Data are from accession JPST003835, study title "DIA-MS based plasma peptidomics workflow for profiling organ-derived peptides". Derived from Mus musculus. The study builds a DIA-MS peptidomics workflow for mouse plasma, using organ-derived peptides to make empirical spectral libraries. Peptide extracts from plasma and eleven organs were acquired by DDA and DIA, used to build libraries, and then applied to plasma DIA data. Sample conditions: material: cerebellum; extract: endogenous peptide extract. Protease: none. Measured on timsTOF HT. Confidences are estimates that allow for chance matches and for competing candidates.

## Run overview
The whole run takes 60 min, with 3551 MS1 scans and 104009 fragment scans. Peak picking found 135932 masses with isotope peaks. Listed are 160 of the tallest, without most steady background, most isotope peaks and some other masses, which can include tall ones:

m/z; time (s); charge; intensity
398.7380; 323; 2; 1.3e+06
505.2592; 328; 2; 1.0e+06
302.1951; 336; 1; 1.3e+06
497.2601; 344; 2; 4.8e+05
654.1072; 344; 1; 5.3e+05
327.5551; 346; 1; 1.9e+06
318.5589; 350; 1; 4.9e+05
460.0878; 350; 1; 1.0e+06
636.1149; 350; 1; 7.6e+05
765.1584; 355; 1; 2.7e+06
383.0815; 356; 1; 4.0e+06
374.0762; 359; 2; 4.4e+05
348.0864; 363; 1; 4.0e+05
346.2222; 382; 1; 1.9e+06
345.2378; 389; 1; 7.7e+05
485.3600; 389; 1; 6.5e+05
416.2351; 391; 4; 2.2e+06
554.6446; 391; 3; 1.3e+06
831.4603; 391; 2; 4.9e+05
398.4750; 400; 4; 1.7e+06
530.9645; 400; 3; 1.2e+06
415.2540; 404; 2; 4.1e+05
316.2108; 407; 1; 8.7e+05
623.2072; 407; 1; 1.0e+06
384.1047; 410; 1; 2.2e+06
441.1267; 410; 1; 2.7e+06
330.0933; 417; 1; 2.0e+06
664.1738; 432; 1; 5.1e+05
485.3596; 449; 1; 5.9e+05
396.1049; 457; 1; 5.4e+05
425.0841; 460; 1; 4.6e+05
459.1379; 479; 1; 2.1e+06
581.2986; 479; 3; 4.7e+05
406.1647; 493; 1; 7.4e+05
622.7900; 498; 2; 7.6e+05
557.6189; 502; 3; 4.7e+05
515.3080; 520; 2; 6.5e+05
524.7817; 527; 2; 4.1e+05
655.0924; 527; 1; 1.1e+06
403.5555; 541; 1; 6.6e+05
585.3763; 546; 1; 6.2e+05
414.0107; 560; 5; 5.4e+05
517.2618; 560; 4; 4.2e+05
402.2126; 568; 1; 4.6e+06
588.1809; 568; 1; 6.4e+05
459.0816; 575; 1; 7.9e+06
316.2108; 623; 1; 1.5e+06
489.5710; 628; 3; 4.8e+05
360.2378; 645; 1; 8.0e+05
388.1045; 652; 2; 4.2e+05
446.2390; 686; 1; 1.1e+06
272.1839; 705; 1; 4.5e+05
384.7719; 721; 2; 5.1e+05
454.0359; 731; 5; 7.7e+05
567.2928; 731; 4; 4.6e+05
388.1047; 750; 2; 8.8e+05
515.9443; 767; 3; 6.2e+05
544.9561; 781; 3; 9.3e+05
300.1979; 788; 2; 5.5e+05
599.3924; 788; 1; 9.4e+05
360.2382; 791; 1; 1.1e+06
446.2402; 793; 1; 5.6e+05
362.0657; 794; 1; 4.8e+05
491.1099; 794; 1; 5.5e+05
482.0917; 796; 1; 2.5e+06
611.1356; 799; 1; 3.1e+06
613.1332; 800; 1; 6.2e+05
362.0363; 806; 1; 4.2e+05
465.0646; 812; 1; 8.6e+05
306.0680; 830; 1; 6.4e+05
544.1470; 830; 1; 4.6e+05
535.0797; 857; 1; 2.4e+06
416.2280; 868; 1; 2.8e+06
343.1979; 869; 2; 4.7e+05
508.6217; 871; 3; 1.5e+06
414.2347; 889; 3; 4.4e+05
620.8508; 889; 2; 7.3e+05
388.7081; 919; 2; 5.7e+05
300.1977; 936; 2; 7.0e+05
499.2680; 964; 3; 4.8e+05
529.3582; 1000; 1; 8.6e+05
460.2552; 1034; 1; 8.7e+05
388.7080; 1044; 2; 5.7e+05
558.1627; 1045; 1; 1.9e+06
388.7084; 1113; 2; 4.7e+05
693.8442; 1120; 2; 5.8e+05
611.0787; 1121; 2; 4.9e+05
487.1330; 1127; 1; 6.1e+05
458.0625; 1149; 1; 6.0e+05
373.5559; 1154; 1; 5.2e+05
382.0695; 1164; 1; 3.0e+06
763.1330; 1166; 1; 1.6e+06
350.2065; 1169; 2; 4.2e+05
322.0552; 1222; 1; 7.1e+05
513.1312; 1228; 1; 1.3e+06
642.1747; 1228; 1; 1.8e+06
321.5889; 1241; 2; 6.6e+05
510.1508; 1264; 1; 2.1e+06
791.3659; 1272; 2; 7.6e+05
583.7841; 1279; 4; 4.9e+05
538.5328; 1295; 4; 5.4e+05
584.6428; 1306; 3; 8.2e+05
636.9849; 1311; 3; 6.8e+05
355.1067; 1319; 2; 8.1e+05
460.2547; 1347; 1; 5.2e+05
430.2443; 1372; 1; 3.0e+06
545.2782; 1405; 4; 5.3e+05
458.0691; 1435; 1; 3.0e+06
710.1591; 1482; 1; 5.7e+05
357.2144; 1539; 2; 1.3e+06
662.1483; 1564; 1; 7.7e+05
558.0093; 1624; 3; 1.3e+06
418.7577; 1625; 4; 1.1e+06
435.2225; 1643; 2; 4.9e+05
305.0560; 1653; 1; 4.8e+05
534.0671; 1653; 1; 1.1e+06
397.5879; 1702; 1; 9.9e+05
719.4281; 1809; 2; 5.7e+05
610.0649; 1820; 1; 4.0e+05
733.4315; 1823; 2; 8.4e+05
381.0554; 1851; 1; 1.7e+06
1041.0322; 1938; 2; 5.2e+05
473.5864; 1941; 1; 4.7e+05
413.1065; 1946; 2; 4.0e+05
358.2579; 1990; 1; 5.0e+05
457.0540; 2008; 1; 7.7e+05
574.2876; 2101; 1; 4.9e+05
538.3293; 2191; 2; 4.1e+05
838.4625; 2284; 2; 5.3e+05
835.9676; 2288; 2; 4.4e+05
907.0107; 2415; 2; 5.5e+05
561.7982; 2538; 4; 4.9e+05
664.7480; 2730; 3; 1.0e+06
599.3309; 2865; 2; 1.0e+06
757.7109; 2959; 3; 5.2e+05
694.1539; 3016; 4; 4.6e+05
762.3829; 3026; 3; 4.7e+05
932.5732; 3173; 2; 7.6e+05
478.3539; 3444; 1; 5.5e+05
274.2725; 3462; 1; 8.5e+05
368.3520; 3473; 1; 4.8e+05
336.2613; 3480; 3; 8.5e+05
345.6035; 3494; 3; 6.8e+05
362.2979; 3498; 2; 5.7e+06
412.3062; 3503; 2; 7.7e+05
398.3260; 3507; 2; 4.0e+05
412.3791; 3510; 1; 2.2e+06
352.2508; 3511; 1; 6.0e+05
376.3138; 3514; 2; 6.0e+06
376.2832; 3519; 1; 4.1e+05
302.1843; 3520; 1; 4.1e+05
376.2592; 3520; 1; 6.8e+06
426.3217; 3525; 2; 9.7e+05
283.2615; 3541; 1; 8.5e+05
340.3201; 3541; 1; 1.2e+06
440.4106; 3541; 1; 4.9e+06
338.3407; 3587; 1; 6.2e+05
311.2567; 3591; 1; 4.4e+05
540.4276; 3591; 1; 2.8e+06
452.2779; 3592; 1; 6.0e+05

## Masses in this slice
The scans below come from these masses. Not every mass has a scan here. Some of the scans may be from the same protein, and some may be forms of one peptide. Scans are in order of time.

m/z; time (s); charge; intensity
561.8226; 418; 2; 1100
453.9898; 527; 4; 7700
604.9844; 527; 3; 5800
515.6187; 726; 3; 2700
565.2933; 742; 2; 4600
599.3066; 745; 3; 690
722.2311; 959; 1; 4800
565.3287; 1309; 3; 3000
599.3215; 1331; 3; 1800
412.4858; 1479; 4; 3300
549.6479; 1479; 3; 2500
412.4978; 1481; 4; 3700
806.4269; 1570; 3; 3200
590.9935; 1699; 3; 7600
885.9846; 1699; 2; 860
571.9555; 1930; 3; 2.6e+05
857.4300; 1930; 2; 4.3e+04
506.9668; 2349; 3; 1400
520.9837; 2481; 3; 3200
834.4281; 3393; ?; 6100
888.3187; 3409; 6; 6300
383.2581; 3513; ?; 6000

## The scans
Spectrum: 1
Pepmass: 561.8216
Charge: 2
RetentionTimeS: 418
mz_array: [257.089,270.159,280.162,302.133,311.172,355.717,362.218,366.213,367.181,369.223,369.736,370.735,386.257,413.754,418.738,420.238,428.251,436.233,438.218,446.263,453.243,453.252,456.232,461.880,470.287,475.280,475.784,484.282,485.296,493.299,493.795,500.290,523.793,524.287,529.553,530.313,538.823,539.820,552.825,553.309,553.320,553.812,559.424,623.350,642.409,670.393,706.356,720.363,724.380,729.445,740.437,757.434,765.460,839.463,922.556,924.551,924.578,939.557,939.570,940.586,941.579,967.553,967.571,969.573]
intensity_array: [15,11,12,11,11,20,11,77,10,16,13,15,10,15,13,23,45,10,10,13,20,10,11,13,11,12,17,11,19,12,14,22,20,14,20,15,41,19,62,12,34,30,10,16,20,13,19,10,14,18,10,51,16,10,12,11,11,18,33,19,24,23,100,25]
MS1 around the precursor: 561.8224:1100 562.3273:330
ID: RTKNGLSPLH
Posterior probability: 98%
Protein: Ankyrin-2 (Ank2, Q8C8R3)
Marked peaks: 270.159 -> b5-H2O^2; 366.213 -> y3; 369.223 -> b3-NH3; 386.257 -> b3; 418.738 -> b8-H2O^2; 453.243 -> y4; 475.280 -> b9-H2O^2; 475.784 -> b9-NH3^2; 484.282 -> b9^2; 500.290 -> b4; 552.825 -> parent-H2O^2; 553.309 -> parent-NH3^2; 623.350 -> y6; 670.393 -> b6; 720.363 -> y7-NH3; 757.434 -> b7; 939.570 -> a9; 967.571 -> b9

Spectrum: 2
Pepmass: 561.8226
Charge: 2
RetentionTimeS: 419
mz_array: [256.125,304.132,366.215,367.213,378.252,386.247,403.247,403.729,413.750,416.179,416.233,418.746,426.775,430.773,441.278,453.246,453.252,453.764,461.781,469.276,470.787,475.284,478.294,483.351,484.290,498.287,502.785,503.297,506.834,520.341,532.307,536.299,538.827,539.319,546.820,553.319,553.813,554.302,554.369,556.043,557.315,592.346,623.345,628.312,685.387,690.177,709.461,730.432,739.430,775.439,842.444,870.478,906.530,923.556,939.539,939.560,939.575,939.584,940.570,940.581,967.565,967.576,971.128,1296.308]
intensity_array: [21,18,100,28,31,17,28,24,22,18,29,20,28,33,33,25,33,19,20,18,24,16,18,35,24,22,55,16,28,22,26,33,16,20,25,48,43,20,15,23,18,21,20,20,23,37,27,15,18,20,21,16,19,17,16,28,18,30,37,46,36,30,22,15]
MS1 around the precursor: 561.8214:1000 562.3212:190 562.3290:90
Same precursor as scan 1 and at about the same time. Shared peaks include that scan's b3, b9, b9^2, y3, y4 and y6.
ID: RTKNGLSPLH
Posterior probability: 99%
Protein: Ankyrin-2 (Ank2, Q8C8R3)
Marked peaks: 366.215 -> y3; 386.247 -> b3; 418.746 -> b8-H2O^2; 453.246 -> y4; 475.284 -> b9-H2O^2; 484.290 -> b9^2; 553.319 -> parent-NH3^2; 557.315 -> b5; 623.345 -> y6; 739.430 -> b7-H2O; 939.575 -> a9; 967.565 -> b9

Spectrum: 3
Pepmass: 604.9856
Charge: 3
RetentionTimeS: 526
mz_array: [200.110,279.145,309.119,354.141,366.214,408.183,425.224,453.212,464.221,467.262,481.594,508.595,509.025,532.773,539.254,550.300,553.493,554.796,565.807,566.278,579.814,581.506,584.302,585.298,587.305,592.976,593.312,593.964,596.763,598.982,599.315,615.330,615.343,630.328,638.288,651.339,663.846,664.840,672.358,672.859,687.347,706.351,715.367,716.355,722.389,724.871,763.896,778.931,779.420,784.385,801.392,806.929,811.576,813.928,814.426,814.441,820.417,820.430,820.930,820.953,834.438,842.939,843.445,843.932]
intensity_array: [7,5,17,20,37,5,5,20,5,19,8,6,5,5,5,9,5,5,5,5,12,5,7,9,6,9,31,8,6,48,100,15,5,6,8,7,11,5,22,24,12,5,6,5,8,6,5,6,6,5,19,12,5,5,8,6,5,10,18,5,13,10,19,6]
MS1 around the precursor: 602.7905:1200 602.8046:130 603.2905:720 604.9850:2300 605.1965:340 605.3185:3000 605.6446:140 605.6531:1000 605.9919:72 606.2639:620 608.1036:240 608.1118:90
ID: QGANVNAKTKNGYTPLH
Posterior probability: 99%
Protein: Ankyrin-2 (Ank2, Q8C8R3)
Marked peaks: 354.141 -> b4-NH3; 366.214 -> y3; 453.212 -> b5-NH3; 467.262 -> y4; 554.796 -> b11-H2O^2; 566.278 -> b6-H2O; 579.814 -> y10^2; 598.982 -> parent-H2O^3; 599.315 -> parent-NH3^3; 615.330 -> y11^2; 630.328 -> y5; 638.288 -> b7-NH3; 663.846 -> y12-NH3^2; 664.840 -> b13-H2O^2; 672.358 -> y12^2; 672.859 -> y12^2 isotope; 687.347 -> y6; 715.367 -> b14-H2O^2; 763.896 -> b15-H2O^2; 801.392 -> y7; 814.426 -> y15^2; 820.430 -> b16-H2O^2; 820.930 -> b16-NH3^2; 834.438 -> y16-NH3^2; 842.939 -> y16^2; 843.445 -> y16^2 isotope

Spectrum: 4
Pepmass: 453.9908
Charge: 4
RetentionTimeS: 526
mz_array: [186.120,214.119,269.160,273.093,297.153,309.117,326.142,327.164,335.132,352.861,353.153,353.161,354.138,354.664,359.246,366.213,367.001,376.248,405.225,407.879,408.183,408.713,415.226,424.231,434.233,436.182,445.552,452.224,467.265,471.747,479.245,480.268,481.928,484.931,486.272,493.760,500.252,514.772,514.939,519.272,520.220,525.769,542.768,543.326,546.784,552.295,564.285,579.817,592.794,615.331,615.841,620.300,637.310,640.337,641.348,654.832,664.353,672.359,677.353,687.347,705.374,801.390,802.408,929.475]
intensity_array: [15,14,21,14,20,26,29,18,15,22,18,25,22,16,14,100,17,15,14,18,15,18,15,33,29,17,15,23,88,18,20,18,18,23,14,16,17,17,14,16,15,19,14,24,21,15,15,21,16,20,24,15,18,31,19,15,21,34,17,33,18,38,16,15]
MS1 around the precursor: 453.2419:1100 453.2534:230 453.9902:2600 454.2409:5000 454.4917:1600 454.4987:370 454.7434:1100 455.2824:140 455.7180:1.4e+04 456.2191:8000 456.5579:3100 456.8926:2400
The same neutral mass as scan 3, at another charge and at about the same time. Shared peaks include that scan's y3, y4, y6, y7, y10^2, y11^2 and y12^2.
ID: QGANVNAKTKNGYTPLH
Posterior probability: 99%
Protein: Ankyrin-2 (Ank2, Q8C8R3)
Marked peaks: 269.160 -> y2; 353.153 -> b4-H2O; 354.138 -> b4-NH3; 366.213 -> y3; 436.182 -> NGYT internal; 452.224 -> b5-H2O; 467.265 -> y4; 579.817 -> y10^2; 615.331 -> y11^2; 637.310 -> b7-H2O; 672.359 -> y12^2; 687.347 -> y6; 801.390 -> y7; 929.475 -> y8

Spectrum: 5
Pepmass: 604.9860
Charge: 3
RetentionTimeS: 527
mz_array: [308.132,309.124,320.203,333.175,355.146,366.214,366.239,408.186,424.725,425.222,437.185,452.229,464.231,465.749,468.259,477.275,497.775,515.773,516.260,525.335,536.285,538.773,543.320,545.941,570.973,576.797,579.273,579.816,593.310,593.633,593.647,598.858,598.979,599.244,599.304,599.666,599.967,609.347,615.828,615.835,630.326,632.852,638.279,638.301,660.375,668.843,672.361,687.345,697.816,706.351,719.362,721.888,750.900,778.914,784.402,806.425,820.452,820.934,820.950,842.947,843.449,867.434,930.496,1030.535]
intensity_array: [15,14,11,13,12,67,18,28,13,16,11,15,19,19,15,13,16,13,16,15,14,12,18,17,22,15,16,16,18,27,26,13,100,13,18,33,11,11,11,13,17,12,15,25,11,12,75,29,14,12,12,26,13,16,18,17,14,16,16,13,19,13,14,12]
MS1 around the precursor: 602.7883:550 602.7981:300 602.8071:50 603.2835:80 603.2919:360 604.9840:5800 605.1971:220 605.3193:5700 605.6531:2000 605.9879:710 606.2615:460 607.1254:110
The same precursor as scan 3 and at about the same time. Recurring here: scan 3's y3, y5, y6, y10^2, y12^2 and y16^2.
ID: QGANVNAKTKNGYTPLH
Posterior probability: 99%
Protein: Ankyrin-2 (Ank2, Q8C8R3)
Marked peaks: 366.214 -> y3; 452.229 -> b5-H2O; 497.775 -> b10-H2O^2; 515.773 -> y9^2; 579.816 -> y10^2; 598.979 -> parent-H2O^3; 599.304 -> parent-NH3^3; 630.326 -> y5; 638.279 -> b7-NH3; 672.361 -> y12^2; 687.345 -> y6; 721.888 -> y13^2; 778.914 -> y14^2; 820.934 -> b16-NH3^2; 842.947 -> y16^2; 843.449 -> y16^2 isotope; 867.434 -> b9-NH3; 1030.535 -> y9

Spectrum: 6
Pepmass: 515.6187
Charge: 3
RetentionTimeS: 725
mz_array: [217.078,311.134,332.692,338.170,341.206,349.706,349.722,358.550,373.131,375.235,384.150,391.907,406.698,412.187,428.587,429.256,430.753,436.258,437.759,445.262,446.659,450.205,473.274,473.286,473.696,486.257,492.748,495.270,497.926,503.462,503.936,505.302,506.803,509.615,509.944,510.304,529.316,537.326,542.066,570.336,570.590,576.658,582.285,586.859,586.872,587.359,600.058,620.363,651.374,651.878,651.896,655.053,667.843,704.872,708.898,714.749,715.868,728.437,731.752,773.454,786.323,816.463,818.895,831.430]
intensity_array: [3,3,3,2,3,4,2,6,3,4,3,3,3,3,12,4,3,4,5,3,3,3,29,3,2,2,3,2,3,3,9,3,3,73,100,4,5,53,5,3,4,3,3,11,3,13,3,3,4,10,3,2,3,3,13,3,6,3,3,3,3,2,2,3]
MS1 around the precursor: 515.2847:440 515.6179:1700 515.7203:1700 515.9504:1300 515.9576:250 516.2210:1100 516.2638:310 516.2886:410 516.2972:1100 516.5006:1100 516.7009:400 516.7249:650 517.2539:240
ID: QDEVKAETIRSLR
Posterior probability: 99%
Protein: Synapsin-1 (Syn1, O88935)
Marked peaks: 373.131 -> b3; 375.235 -> y3; 437.759 -> y7^2; 473.274 -> y8^2; 509.615 -> parent-H2O^3; 509.944 -> parent-NH3^3; 537.326 -> y9^2; 582.285 -> b5-H2O; 586.859 -> y10^2; 587.359 -> y10^2 isotope; 651.374 -> y11^2; 708.898 -> y12^2; 728.437 -> y6-NH3

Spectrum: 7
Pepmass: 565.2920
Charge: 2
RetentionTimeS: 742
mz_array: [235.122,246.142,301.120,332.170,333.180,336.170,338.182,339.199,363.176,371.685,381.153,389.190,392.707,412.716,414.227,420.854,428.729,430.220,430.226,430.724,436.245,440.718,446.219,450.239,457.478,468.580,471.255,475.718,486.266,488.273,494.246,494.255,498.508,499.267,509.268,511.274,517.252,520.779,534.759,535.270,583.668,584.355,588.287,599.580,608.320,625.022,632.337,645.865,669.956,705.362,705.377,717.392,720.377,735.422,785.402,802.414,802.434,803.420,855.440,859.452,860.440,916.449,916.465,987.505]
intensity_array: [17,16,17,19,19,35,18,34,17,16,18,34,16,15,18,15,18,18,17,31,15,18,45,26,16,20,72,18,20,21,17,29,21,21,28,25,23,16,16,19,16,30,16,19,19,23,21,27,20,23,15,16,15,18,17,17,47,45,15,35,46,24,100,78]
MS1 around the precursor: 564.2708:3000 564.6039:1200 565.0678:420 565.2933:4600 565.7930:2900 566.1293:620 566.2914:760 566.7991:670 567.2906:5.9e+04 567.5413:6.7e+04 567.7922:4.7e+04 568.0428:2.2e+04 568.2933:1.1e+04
ID: AAAGGPPHPQLN
Posterior probability: 99%
Protein: Synapsin-1 (Syn1, O88935)
Marked peaks: 246.142 -> y2; 332.170 -> PPH internal; 363.176 -> HPQ internal; 430.226 -> y8^2; 471.255 -> y4; 494.255 -> y10^2; 499.267 -> b11^2; 608.320 -> y5; 705.362 -> y6; 785.402 -> y7-NH3; 802.414 -> y7; 859.452 -> y8; 916.465 -> y9; 987.505 -> y10

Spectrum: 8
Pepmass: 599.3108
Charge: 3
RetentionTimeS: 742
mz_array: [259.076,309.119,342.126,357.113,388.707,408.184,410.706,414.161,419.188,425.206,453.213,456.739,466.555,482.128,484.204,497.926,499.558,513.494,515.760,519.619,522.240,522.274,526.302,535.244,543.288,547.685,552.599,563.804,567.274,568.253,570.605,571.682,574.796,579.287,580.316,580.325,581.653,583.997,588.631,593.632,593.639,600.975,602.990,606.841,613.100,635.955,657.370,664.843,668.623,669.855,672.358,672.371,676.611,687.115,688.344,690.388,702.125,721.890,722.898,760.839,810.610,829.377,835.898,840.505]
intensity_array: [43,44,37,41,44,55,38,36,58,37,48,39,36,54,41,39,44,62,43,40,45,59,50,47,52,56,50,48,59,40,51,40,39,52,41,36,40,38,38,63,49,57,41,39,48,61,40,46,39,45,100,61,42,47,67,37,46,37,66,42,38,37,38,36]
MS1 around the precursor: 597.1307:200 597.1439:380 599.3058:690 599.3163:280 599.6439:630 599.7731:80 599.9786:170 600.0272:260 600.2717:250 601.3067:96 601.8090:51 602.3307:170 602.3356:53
ID: [Gln->pyro-Glu]-QGANVNAKTKNGYTPLH
Posterior probability: 60%
Protein: Ankyrin-2 (Ank2, Q8C8R3), if the peptide is right
Marked peaks: 425.206 -> b9-H2O^2; 453.213 -> b5; 456.739 -> y8-NH3^2; 515.760 -> y9^2; 543.288 -> y15^3; 574.796 -> b12-H2O^2; 593.632 -> parent-NH3^3; 672.358 -> y12^2; 721.890 -> y13^2

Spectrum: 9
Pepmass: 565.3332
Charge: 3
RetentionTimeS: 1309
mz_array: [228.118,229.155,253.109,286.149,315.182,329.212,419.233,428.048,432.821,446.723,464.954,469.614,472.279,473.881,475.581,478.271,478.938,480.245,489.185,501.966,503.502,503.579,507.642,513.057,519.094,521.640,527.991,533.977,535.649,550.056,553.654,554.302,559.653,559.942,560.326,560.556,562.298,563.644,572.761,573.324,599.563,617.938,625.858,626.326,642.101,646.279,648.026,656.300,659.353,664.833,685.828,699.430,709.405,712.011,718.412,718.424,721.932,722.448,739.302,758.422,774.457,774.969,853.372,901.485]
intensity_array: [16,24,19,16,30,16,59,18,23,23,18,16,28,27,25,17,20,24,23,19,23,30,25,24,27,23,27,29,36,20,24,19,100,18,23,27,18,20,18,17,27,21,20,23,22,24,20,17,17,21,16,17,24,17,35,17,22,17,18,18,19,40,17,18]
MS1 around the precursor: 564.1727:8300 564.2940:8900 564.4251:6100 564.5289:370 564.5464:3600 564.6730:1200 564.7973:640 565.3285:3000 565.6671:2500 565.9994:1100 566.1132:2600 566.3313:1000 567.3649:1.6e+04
ID: NHLKSKEVWKALLQ
Posterior probability: 55%
Other contenders: NIIVARLIVLTEDQP (5%)
More than one peptide fits the precursor and some of the fragments.
Protein: RNA-binding protein Ro60 (RO60, O08848), if the peptide is right
Marked peaks (first sequence): 419.233 -> b7^2; 559.653 -> parent-NH3^3; 625.858 -> b10^2; 709.405 -> b12-NH3^2; 721.932 -> y12^2; 774.457 -> b13^2

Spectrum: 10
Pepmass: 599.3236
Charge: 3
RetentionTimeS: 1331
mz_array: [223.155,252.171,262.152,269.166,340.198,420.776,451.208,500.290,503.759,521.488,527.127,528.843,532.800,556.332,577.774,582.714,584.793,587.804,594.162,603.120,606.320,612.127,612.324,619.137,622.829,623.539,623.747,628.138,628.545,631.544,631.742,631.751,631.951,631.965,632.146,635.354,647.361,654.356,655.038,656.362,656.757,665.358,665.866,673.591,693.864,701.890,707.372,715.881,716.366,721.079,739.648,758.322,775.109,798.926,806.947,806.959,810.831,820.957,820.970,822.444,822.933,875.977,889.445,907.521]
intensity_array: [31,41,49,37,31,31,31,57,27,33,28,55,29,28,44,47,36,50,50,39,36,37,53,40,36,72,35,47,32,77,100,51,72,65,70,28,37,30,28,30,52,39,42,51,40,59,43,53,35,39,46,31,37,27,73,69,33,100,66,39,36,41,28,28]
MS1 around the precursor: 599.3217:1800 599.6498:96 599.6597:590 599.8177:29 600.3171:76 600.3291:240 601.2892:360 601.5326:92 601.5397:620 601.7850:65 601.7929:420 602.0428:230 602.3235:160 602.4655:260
ID: RGAAVDFTARNGITPLH
Posterior probability: 90%
Protein: Ankyrin-2 (Ank2, Q8C8R3)
Marked peaks: 269.166 -> y2; 656.362 -> b13-H2O^2; 665.358 -> b13^2; 707.372 -> b14-NH3^2; 715.881 -> b14^2; 820.957 -> b16^2; 889.445 -> b9; 907.521 -> y8

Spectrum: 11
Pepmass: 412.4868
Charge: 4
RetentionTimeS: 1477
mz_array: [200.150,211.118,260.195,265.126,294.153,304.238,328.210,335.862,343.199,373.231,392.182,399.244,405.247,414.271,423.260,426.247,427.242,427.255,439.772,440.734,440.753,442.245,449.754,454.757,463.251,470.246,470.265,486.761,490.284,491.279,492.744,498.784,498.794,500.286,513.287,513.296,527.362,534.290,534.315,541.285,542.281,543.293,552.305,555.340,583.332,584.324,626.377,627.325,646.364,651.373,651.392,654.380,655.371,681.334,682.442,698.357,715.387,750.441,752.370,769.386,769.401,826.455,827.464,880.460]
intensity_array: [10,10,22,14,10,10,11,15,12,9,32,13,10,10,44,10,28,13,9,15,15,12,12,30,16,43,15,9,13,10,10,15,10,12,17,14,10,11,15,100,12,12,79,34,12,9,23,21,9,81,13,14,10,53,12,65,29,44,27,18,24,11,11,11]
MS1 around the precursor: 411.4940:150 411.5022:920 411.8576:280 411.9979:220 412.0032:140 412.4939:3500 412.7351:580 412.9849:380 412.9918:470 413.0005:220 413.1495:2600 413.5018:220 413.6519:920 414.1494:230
ID: AARAGNLDKVVEYLK
Posterior probability: 99%
Protein: Ankyrin-2 (Ank2, Q8C8R3)
Marked peaks: 260.195 -> y2; 343.199 -> DKV internal; 392.182 -> VEY internal; 423.260 -> y3; 427.242 -> b5; 439.772 -> y7^2; 440.734 -> b9-NH3^2; 463.251 -> b13^3; 498.784 -> b10^2; 513.287 -> a6; 534.290 -> y4-H2O; 541.285 -> b6; 552.305 -> y4; 651.373 -> y5; 750.441 -> y6; 752.370 -> b8-NH3; 769.401 -> b8; 880.460 -> b9-NH3

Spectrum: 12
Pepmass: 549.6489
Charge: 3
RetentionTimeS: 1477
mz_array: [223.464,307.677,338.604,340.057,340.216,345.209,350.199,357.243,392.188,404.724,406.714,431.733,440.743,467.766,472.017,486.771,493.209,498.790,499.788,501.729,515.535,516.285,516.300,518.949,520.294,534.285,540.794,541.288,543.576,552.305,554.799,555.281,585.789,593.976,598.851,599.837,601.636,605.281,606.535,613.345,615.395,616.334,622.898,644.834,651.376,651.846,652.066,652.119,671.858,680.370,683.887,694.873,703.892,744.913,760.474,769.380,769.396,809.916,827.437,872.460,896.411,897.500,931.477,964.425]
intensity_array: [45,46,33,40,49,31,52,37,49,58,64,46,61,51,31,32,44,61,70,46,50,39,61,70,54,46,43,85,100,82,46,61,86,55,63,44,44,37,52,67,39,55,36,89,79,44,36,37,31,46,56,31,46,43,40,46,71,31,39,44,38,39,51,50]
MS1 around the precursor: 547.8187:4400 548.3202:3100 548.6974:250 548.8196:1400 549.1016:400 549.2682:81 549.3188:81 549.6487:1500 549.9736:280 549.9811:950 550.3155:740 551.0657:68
Same neutral mass as scan 11, at another charge and at about the same time. Recurring here: that scan's b6, b8, b10^2, y4 and y5.
ID: AARAGNLDKVVEYLK
Posterior probability: 90%
Protein: Ankyrin-2 (Ank2, Q8C8R3)
Marked peaks: 440.743 -> b9-NH3^2; 498.790 -> b10^2; 534.285 -> y4-H2O; 541.288 -> b6; 552.305 -> y4; 651.376 -> y5; 769.396 -> b8; 897.500 -> b9

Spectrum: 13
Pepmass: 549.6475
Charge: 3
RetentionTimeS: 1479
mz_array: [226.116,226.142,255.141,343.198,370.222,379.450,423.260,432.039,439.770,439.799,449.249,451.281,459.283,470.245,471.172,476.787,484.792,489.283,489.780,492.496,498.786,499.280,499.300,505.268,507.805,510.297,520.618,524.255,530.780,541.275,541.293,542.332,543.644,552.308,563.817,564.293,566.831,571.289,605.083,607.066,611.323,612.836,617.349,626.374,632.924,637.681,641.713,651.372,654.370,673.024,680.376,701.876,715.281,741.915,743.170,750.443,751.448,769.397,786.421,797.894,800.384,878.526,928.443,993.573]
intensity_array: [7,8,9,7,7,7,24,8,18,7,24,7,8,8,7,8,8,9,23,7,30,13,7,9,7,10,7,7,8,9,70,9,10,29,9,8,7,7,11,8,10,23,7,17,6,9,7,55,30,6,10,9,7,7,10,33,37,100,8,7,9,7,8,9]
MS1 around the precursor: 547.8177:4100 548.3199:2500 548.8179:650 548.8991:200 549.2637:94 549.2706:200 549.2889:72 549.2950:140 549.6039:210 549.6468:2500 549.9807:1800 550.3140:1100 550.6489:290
The same neutral mass as scan 11, at another charge and at about the same time. The peaks in common include scan 11's b6, b8, b10^2, y3, y4, y5, y6 and y7^2.
ID: AARAGNLDKVVEYLK
Posterior probability: 99%
Protein: Ankyrin-2 (Ank2, Q8C8R3)
Marked peaks: 343.198 -> DKV internal; 370.222 -> b4; 423.260 -> y3; 439.770 -> y7^2; 449.249 -> b9^2; 489.780 -> b10-H2O^2; 498.786 -> b10^2; 505.268 -> VEYL internal; 524.255 -> b6-NH3; 541.275 -> b6; 543.644 -> parent-H2O^3; 552.308 -> y4; 612.836 -> b12^2; 626.374 -> a7; 651.372 -> y5; 654.370 -> b7; 741.915 -> b14-H2O^2; 750.443 -> y6; 769.397 -> b8; 878.526 -> y7; 993.573 -> y8

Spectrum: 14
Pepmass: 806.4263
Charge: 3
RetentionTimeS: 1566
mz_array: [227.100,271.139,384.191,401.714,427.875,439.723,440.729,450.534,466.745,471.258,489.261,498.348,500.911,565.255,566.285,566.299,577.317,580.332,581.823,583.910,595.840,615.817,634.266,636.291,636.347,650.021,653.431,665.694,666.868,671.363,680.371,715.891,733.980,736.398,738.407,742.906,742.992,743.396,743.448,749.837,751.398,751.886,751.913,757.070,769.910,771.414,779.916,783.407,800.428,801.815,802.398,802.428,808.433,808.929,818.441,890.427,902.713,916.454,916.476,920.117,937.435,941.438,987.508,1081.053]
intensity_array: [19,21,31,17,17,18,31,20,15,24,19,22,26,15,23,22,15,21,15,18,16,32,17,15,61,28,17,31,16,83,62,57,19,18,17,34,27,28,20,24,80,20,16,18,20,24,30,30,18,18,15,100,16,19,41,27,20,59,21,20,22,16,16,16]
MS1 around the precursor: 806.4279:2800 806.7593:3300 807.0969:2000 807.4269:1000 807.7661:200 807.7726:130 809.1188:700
Relative to scan 7, the neutral mass is about 1287.69 Da heavier. The peaks in common include that scan's y4, y7, y9 and y10.
ID: QKPSQDVPPPITAAAGGPPHPQLN
Posterior probability: 90%
Protein: Synapsin-1 (Syn1, O88935)
Marked peaks: 271.139 -> AAAG internal; 401.714 -> y7^2; 440.729 -> b8^2; 471.258 -> y4; 489.261 -> b9^2; 615.817 -> y13^2; 636.347 -> b12-NH3^2; 671.363 -> b13-H2O^2; 680.371 -> b13^2; 715.891 -> b14^2; 751.398 -> b15^2; 771.414 -> b16-NH3^2; 779.916 -> b16^2; 783.407 -> b7; 800.428 -> parent-H2O^3; 802.428 -> y7; 808.433 -> b17^2; 808.929 -> y17-H2O^2; 916.454 -> y9; 916.476 -> y19-NH3^2; 987.508 -> y10; 1081.053 -> y22^2

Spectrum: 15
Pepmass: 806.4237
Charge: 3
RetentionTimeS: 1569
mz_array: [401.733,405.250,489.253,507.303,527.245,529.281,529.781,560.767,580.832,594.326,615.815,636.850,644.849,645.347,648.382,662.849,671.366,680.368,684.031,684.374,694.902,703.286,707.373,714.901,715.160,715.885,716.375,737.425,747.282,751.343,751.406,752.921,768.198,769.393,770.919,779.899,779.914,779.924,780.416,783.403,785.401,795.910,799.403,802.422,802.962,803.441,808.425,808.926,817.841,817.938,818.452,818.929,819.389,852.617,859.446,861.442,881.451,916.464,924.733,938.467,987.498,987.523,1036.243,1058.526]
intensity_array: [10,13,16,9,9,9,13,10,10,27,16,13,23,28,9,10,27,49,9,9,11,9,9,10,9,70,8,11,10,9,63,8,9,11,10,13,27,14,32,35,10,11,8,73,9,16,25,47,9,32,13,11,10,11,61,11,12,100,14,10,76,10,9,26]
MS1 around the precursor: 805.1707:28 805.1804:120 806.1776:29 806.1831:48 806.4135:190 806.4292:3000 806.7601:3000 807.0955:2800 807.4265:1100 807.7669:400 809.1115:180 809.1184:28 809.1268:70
The same precursor as scan 14 and at about the same time. The peaks in common include that scan's b14^2, b15^2, b16^2, b17^2, y7, y9, y10 and y13^2.
ID: QKPSQDVPPPITAAAGGPPHPQLN
Posterior probability: 90%
Protein: Synapsin-1 (Syn1, O88935)
Marked peaks: 405.250 -> PPPI internal; 489.253 -> b9^2; 527.245 -> PSQDV internal; 529.781 -> y11^2; 594.326 -> b11^2; 615.815 -> y13^2; 644.849 -> b12^2; 645.347 -> b12^2 isotope; 671.366 -> b13-H2O^2; 680.368 -> b13^2; 707.373 -> b14-NH3^2; 715.885 -> b14^2; 751.406 -> b15^2; 770.919 -> b16-H2O^2; 779.914 -> b16^2; 780.416 -> b16^2 isotope; 783.403 -> b7; 785.401 -> y7-NH3; 802.422 -> y7; 808.425 -> b17^2; 808.926 -> y17-H2O^2; 817.938 -> y17^2; 859.446 -> y8; 916.464 -> y9; 987.498 -> y10; 1058.526 -> y11

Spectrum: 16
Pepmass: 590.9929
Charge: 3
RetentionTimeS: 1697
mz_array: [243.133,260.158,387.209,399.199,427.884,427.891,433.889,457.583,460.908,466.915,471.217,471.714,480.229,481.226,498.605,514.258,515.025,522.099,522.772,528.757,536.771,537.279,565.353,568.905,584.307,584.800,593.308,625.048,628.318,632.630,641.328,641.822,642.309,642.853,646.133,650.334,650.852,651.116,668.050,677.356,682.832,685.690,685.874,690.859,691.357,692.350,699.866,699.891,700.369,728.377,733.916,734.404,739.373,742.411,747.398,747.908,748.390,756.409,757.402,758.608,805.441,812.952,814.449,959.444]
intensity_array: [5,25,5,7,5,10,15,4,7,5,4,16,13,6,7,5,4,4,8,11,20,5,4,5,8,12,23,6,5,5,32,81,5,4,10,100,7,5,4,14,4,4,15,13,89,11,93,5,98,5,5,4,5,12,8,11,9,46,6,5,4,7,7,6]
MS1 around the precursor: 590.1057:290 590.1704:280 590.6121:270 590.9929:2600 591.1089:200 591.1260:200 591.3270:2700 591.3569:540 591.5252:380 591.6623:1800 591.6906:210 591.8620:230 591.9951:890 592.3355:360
ID: QAAQQGHTHIINVLLQ
Posterior probability: 99%
Protein: Ankyrin-2 (Ank2, Q8C8R3) (or a close relative)
Marked peaks: 243.133 -> y2-NH3; 260.158 -> y2; 399.199 -> b4; 471.217 -> b9-H2O^2; 471.714 -> b9-NH3^2; 480.229 -> b9^2; 536.771 -> b10^2; 584.307 -> b11-H2O^2; 584.800 -> b11-NH3^2; 593.308 -> b11^2; 641.328 -> b12-H2O^2; 641.822 -> b12-NH3^2; 650.334 -> b12^2; 690.859 -> b13-H2O^2; 691.357 -> b13-NH3^2; 699.866 -> b13^2; 700.369 -> b13^2 isotope; 742.411 -> y13-NH3^2; 747.398 -> b14-H2O^2; 756.409 -> b14^2; 812.952 -> b15^2; 959.444 -> b9

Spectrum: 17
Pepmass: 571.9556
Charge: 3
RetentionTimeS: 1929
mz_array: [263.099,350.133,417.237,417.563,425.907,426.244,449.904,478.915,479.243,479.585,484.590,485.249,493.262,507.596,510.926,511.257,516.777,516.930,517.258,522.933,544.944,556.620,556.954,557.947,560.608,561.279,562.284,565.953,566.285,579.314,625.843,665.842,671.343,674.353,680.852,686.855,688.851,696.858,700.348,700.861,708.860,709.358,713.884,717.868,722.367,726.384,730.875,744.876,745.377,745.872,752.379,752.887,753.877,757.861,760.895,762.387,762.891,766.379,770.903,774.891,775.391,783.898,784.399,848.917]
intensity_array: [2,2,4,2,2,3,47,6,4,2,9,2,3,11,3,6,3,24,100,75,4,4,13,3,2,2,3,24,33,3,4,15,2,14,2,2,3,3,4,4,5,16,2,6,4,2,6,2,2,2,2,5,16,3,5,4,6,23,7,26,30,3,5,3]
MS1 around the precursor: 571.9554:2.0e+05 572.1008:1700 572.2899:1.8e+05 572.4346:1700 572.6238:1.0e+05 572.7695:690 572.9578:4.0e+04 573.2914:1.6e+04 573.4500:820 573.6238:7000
ID: [Acetyl]-MNYLRRRLSDSNF
Posterior probability: 99%
Protein: Synapsin-1 (Syn1, O88935)
Marked peaks: 350.133 -> y3-NH3; 516.777 -> b7^2; 565.953 -> parent-H2O^3; 566.285 -> parent-NH3^3; 665.842 -> b10-NH3^2; 674.353 -> b10^2; 708.860 -> b11-H2O^2; 709.358 -> b11-NH3^2; 713.884 -> y11^2; 717.868 -> b11^2; 762.387 -> y12-NH3^2; 762.891 -> y12-NH3^2 isotope; 766.379 -> b12-NH3^2; 770.903 -> y12^2; 774.891 -> b12^2; 775.391 -> b12^2 isotope

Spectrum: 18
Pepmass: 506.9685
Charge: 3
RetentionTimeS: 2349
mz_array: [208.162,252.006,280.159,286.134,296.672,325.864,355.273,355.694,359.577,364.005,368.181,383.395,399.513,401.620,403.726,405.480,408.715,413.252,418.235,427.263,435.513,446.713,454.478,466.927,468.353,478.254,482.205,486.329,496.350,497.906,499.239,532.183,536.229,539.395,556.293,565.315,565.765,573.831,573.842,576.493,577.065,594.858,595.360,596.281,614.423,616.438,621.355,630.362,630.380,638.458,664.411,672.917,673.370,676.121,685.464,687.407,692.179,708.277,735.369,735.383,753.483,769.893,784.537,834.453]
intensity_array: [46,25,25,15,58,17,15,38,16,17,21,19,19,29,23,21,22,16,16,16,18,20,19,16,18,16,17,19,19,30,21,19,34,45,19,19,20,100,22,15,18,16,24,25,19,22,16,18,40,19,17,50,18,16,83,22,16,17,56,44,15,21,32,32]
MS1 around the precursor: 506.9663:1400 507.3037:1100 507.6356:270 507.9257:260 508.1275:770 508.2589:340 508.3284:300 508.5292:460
ID: AKYGSLDVAKLLLQ
Posterior probability: 90%
Protein: Ankyrin-2 (Ank2, Q8C8R3)
Marked peaks: 355.273 -> KLL internal; 368.181 -> b7^2; 408.715 -> b8-H2O^2; 468.353 -> KLLL internal; 486.329 -> y4; 565.315 -> b11-NH3^2; 573.831 -> b11^2; 614.423 -> y5; 630.380 -> b12^2; 685.464 -> y6; 735.369 -> b7; 784.537 -> y7

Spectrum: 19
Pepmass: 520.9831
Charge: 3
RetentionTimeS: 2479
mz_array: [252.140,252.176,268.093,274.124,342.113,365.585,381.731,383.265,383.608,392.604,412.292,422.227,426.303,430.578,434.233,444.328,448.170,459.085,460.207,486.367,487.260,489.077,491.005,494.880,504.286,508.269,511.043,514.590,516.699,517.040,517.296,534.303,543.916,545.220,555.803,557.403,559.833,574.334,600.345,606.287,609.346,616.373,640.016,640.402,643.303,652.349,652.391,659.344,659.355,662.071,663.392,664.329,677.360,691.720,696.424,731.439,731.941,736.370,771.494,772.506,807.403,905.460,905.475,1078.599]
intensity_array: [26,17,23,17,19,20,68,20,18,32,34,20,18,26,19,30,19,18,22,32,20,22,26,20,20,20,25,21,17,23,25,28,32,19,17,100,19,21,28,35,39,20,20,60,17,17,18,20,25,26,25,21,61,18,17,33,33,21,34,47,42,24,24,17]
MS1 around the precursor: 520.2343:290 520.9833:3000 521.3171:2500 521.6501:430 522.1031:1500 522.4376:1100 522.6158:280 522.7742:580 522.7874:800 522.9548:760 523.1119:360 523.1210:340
ID: VAAKYGSLDVAKLLL
Posterior probability: 90%
Protein: Ankyrin-2 (Ank2, Q8C8R3)
Marked peaks: 486.367 -> y4; 557.403 -> y5; 659.355 -> b7-H2O; 677.360 -> b7; 731.439 -> y14^2; 731.941 -> y14^2 isotope; 771.494 -> y7; 905.475 -> b9

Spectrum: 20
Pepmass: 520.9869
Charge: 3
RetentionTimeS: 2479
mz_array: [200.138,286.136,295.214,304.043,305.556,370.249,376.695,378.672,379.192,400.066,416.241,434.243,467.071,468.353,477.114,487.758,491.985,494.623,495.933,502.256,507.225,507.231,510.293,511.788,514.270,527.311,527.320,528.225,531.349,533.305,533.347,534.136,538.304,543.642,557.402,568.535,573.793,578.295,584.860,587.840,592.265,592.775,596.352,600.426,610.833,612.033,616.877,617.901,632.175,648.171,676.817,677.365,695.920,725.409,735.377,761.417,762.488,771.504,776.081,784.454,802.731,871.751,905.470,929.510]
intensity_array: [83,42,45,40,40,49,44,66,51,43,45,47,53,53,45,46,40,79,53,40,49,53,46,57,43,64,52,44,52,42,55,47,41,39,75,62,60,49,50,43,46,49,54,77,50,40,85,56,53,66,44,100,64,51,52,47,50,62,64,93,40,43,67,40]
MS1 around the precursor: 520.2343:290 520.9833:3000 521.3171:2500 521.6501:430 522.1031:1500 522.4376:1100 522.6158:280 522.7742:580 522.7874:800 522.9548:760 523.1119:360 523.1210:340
Same precursor as scan 19 and at about the same time. The peaks in common include scan 19's b7, b9, y5 and y7.
ID: VAAKYGSLDVAKLLL
Posterior probability: 99%
Protein: Ankyrin-2 (Ank2, Q8C8R3)
Marked peaks: 370.249 -> b4; 468.353 -> y4-H2O; 533.305 -> b5; 557.402 -> y5; 587.840 -> y11-NH3^2; 596.352 -> y11^2; 677.365 -> b7; 695.920 -> y13^2; 771.504 -> y7; 905.470 -> b9

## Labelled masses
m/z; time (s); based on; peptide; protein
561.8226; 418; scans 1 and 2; RTKNGLSPLH; Ank2
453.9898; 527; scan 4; QGANVNAKTKNGYTPLH; Ank2
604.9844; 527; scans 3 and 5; QGANVNAKTKNGYTPLH; Ank2
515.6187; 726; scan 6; QDEVKAETIRSLR; Syn1
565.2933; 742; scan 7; AAAGGPPHPQLN; Syn1
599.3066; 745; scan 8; [Gln->pyro-Glu]-QGANVNAKTKNGYTPLH (uncertain); Ank2, if the peptide is right
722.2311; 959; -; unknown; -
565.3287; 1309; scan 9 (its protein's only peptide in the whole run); NHLKSKEVWKALLQ (uncertain); RO60, if the peptide is right (rests on one peptide)
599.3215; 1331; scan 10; RGAAVDFTARNGITPLH; Ank2
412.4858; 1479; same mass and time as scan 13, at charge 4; AARAGNLDKVVEYLK; Ank2
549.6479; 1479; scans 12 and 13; AARAGNLDKVVEYLK; Ank2
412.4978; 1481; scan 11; AARAGNLDKVVEYLK; Ank2
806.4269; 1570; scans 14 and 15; QKPSQDVPPPITAAAGGPPHPQLN; Syn1
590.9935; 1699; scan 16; QAAQQGHTHIINVLLQ; Ank2 (or a close relative)
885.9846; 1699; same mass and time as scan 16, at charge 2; QAAQQGHTHIINVLLQ; Ank2 (or a close relative)
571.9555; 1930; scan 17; [Acetyl]-MNYLRRRLSDSNF; Syn1
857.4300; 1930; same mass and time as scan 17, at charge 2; [Acetyl]-MNYLRRRLSDSNF; Syn1
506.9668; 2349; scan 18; AKYGSLDVAKLLLQ; Ank2
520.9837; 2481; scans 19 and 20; VAAKYGSLDVAKLLL; Ank2
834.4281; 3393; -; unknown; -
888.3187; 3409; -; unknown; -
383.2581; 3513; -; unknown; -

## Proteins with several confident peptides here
- Scans 1, 2, 3, 4, 5, 10, 11, 12, 13, 16, 18, 19 and 20: 7 peptides of Ankyrin-2 (Ank2, Q8C8R3). These scans cover residues 38-52, 255-271, 328-337, 569-584 and 750-782 of its 3898 residues. 1 of the peptides could also come from a close relative. Scan 8 may belong here too.
- Scans 6, 7, 14, 15 and 17: 4 peptides of Synapsin-1 (Syn1, O88935). These scans cover residues 1-13, 639-662 and 685-697 of its 706 residues.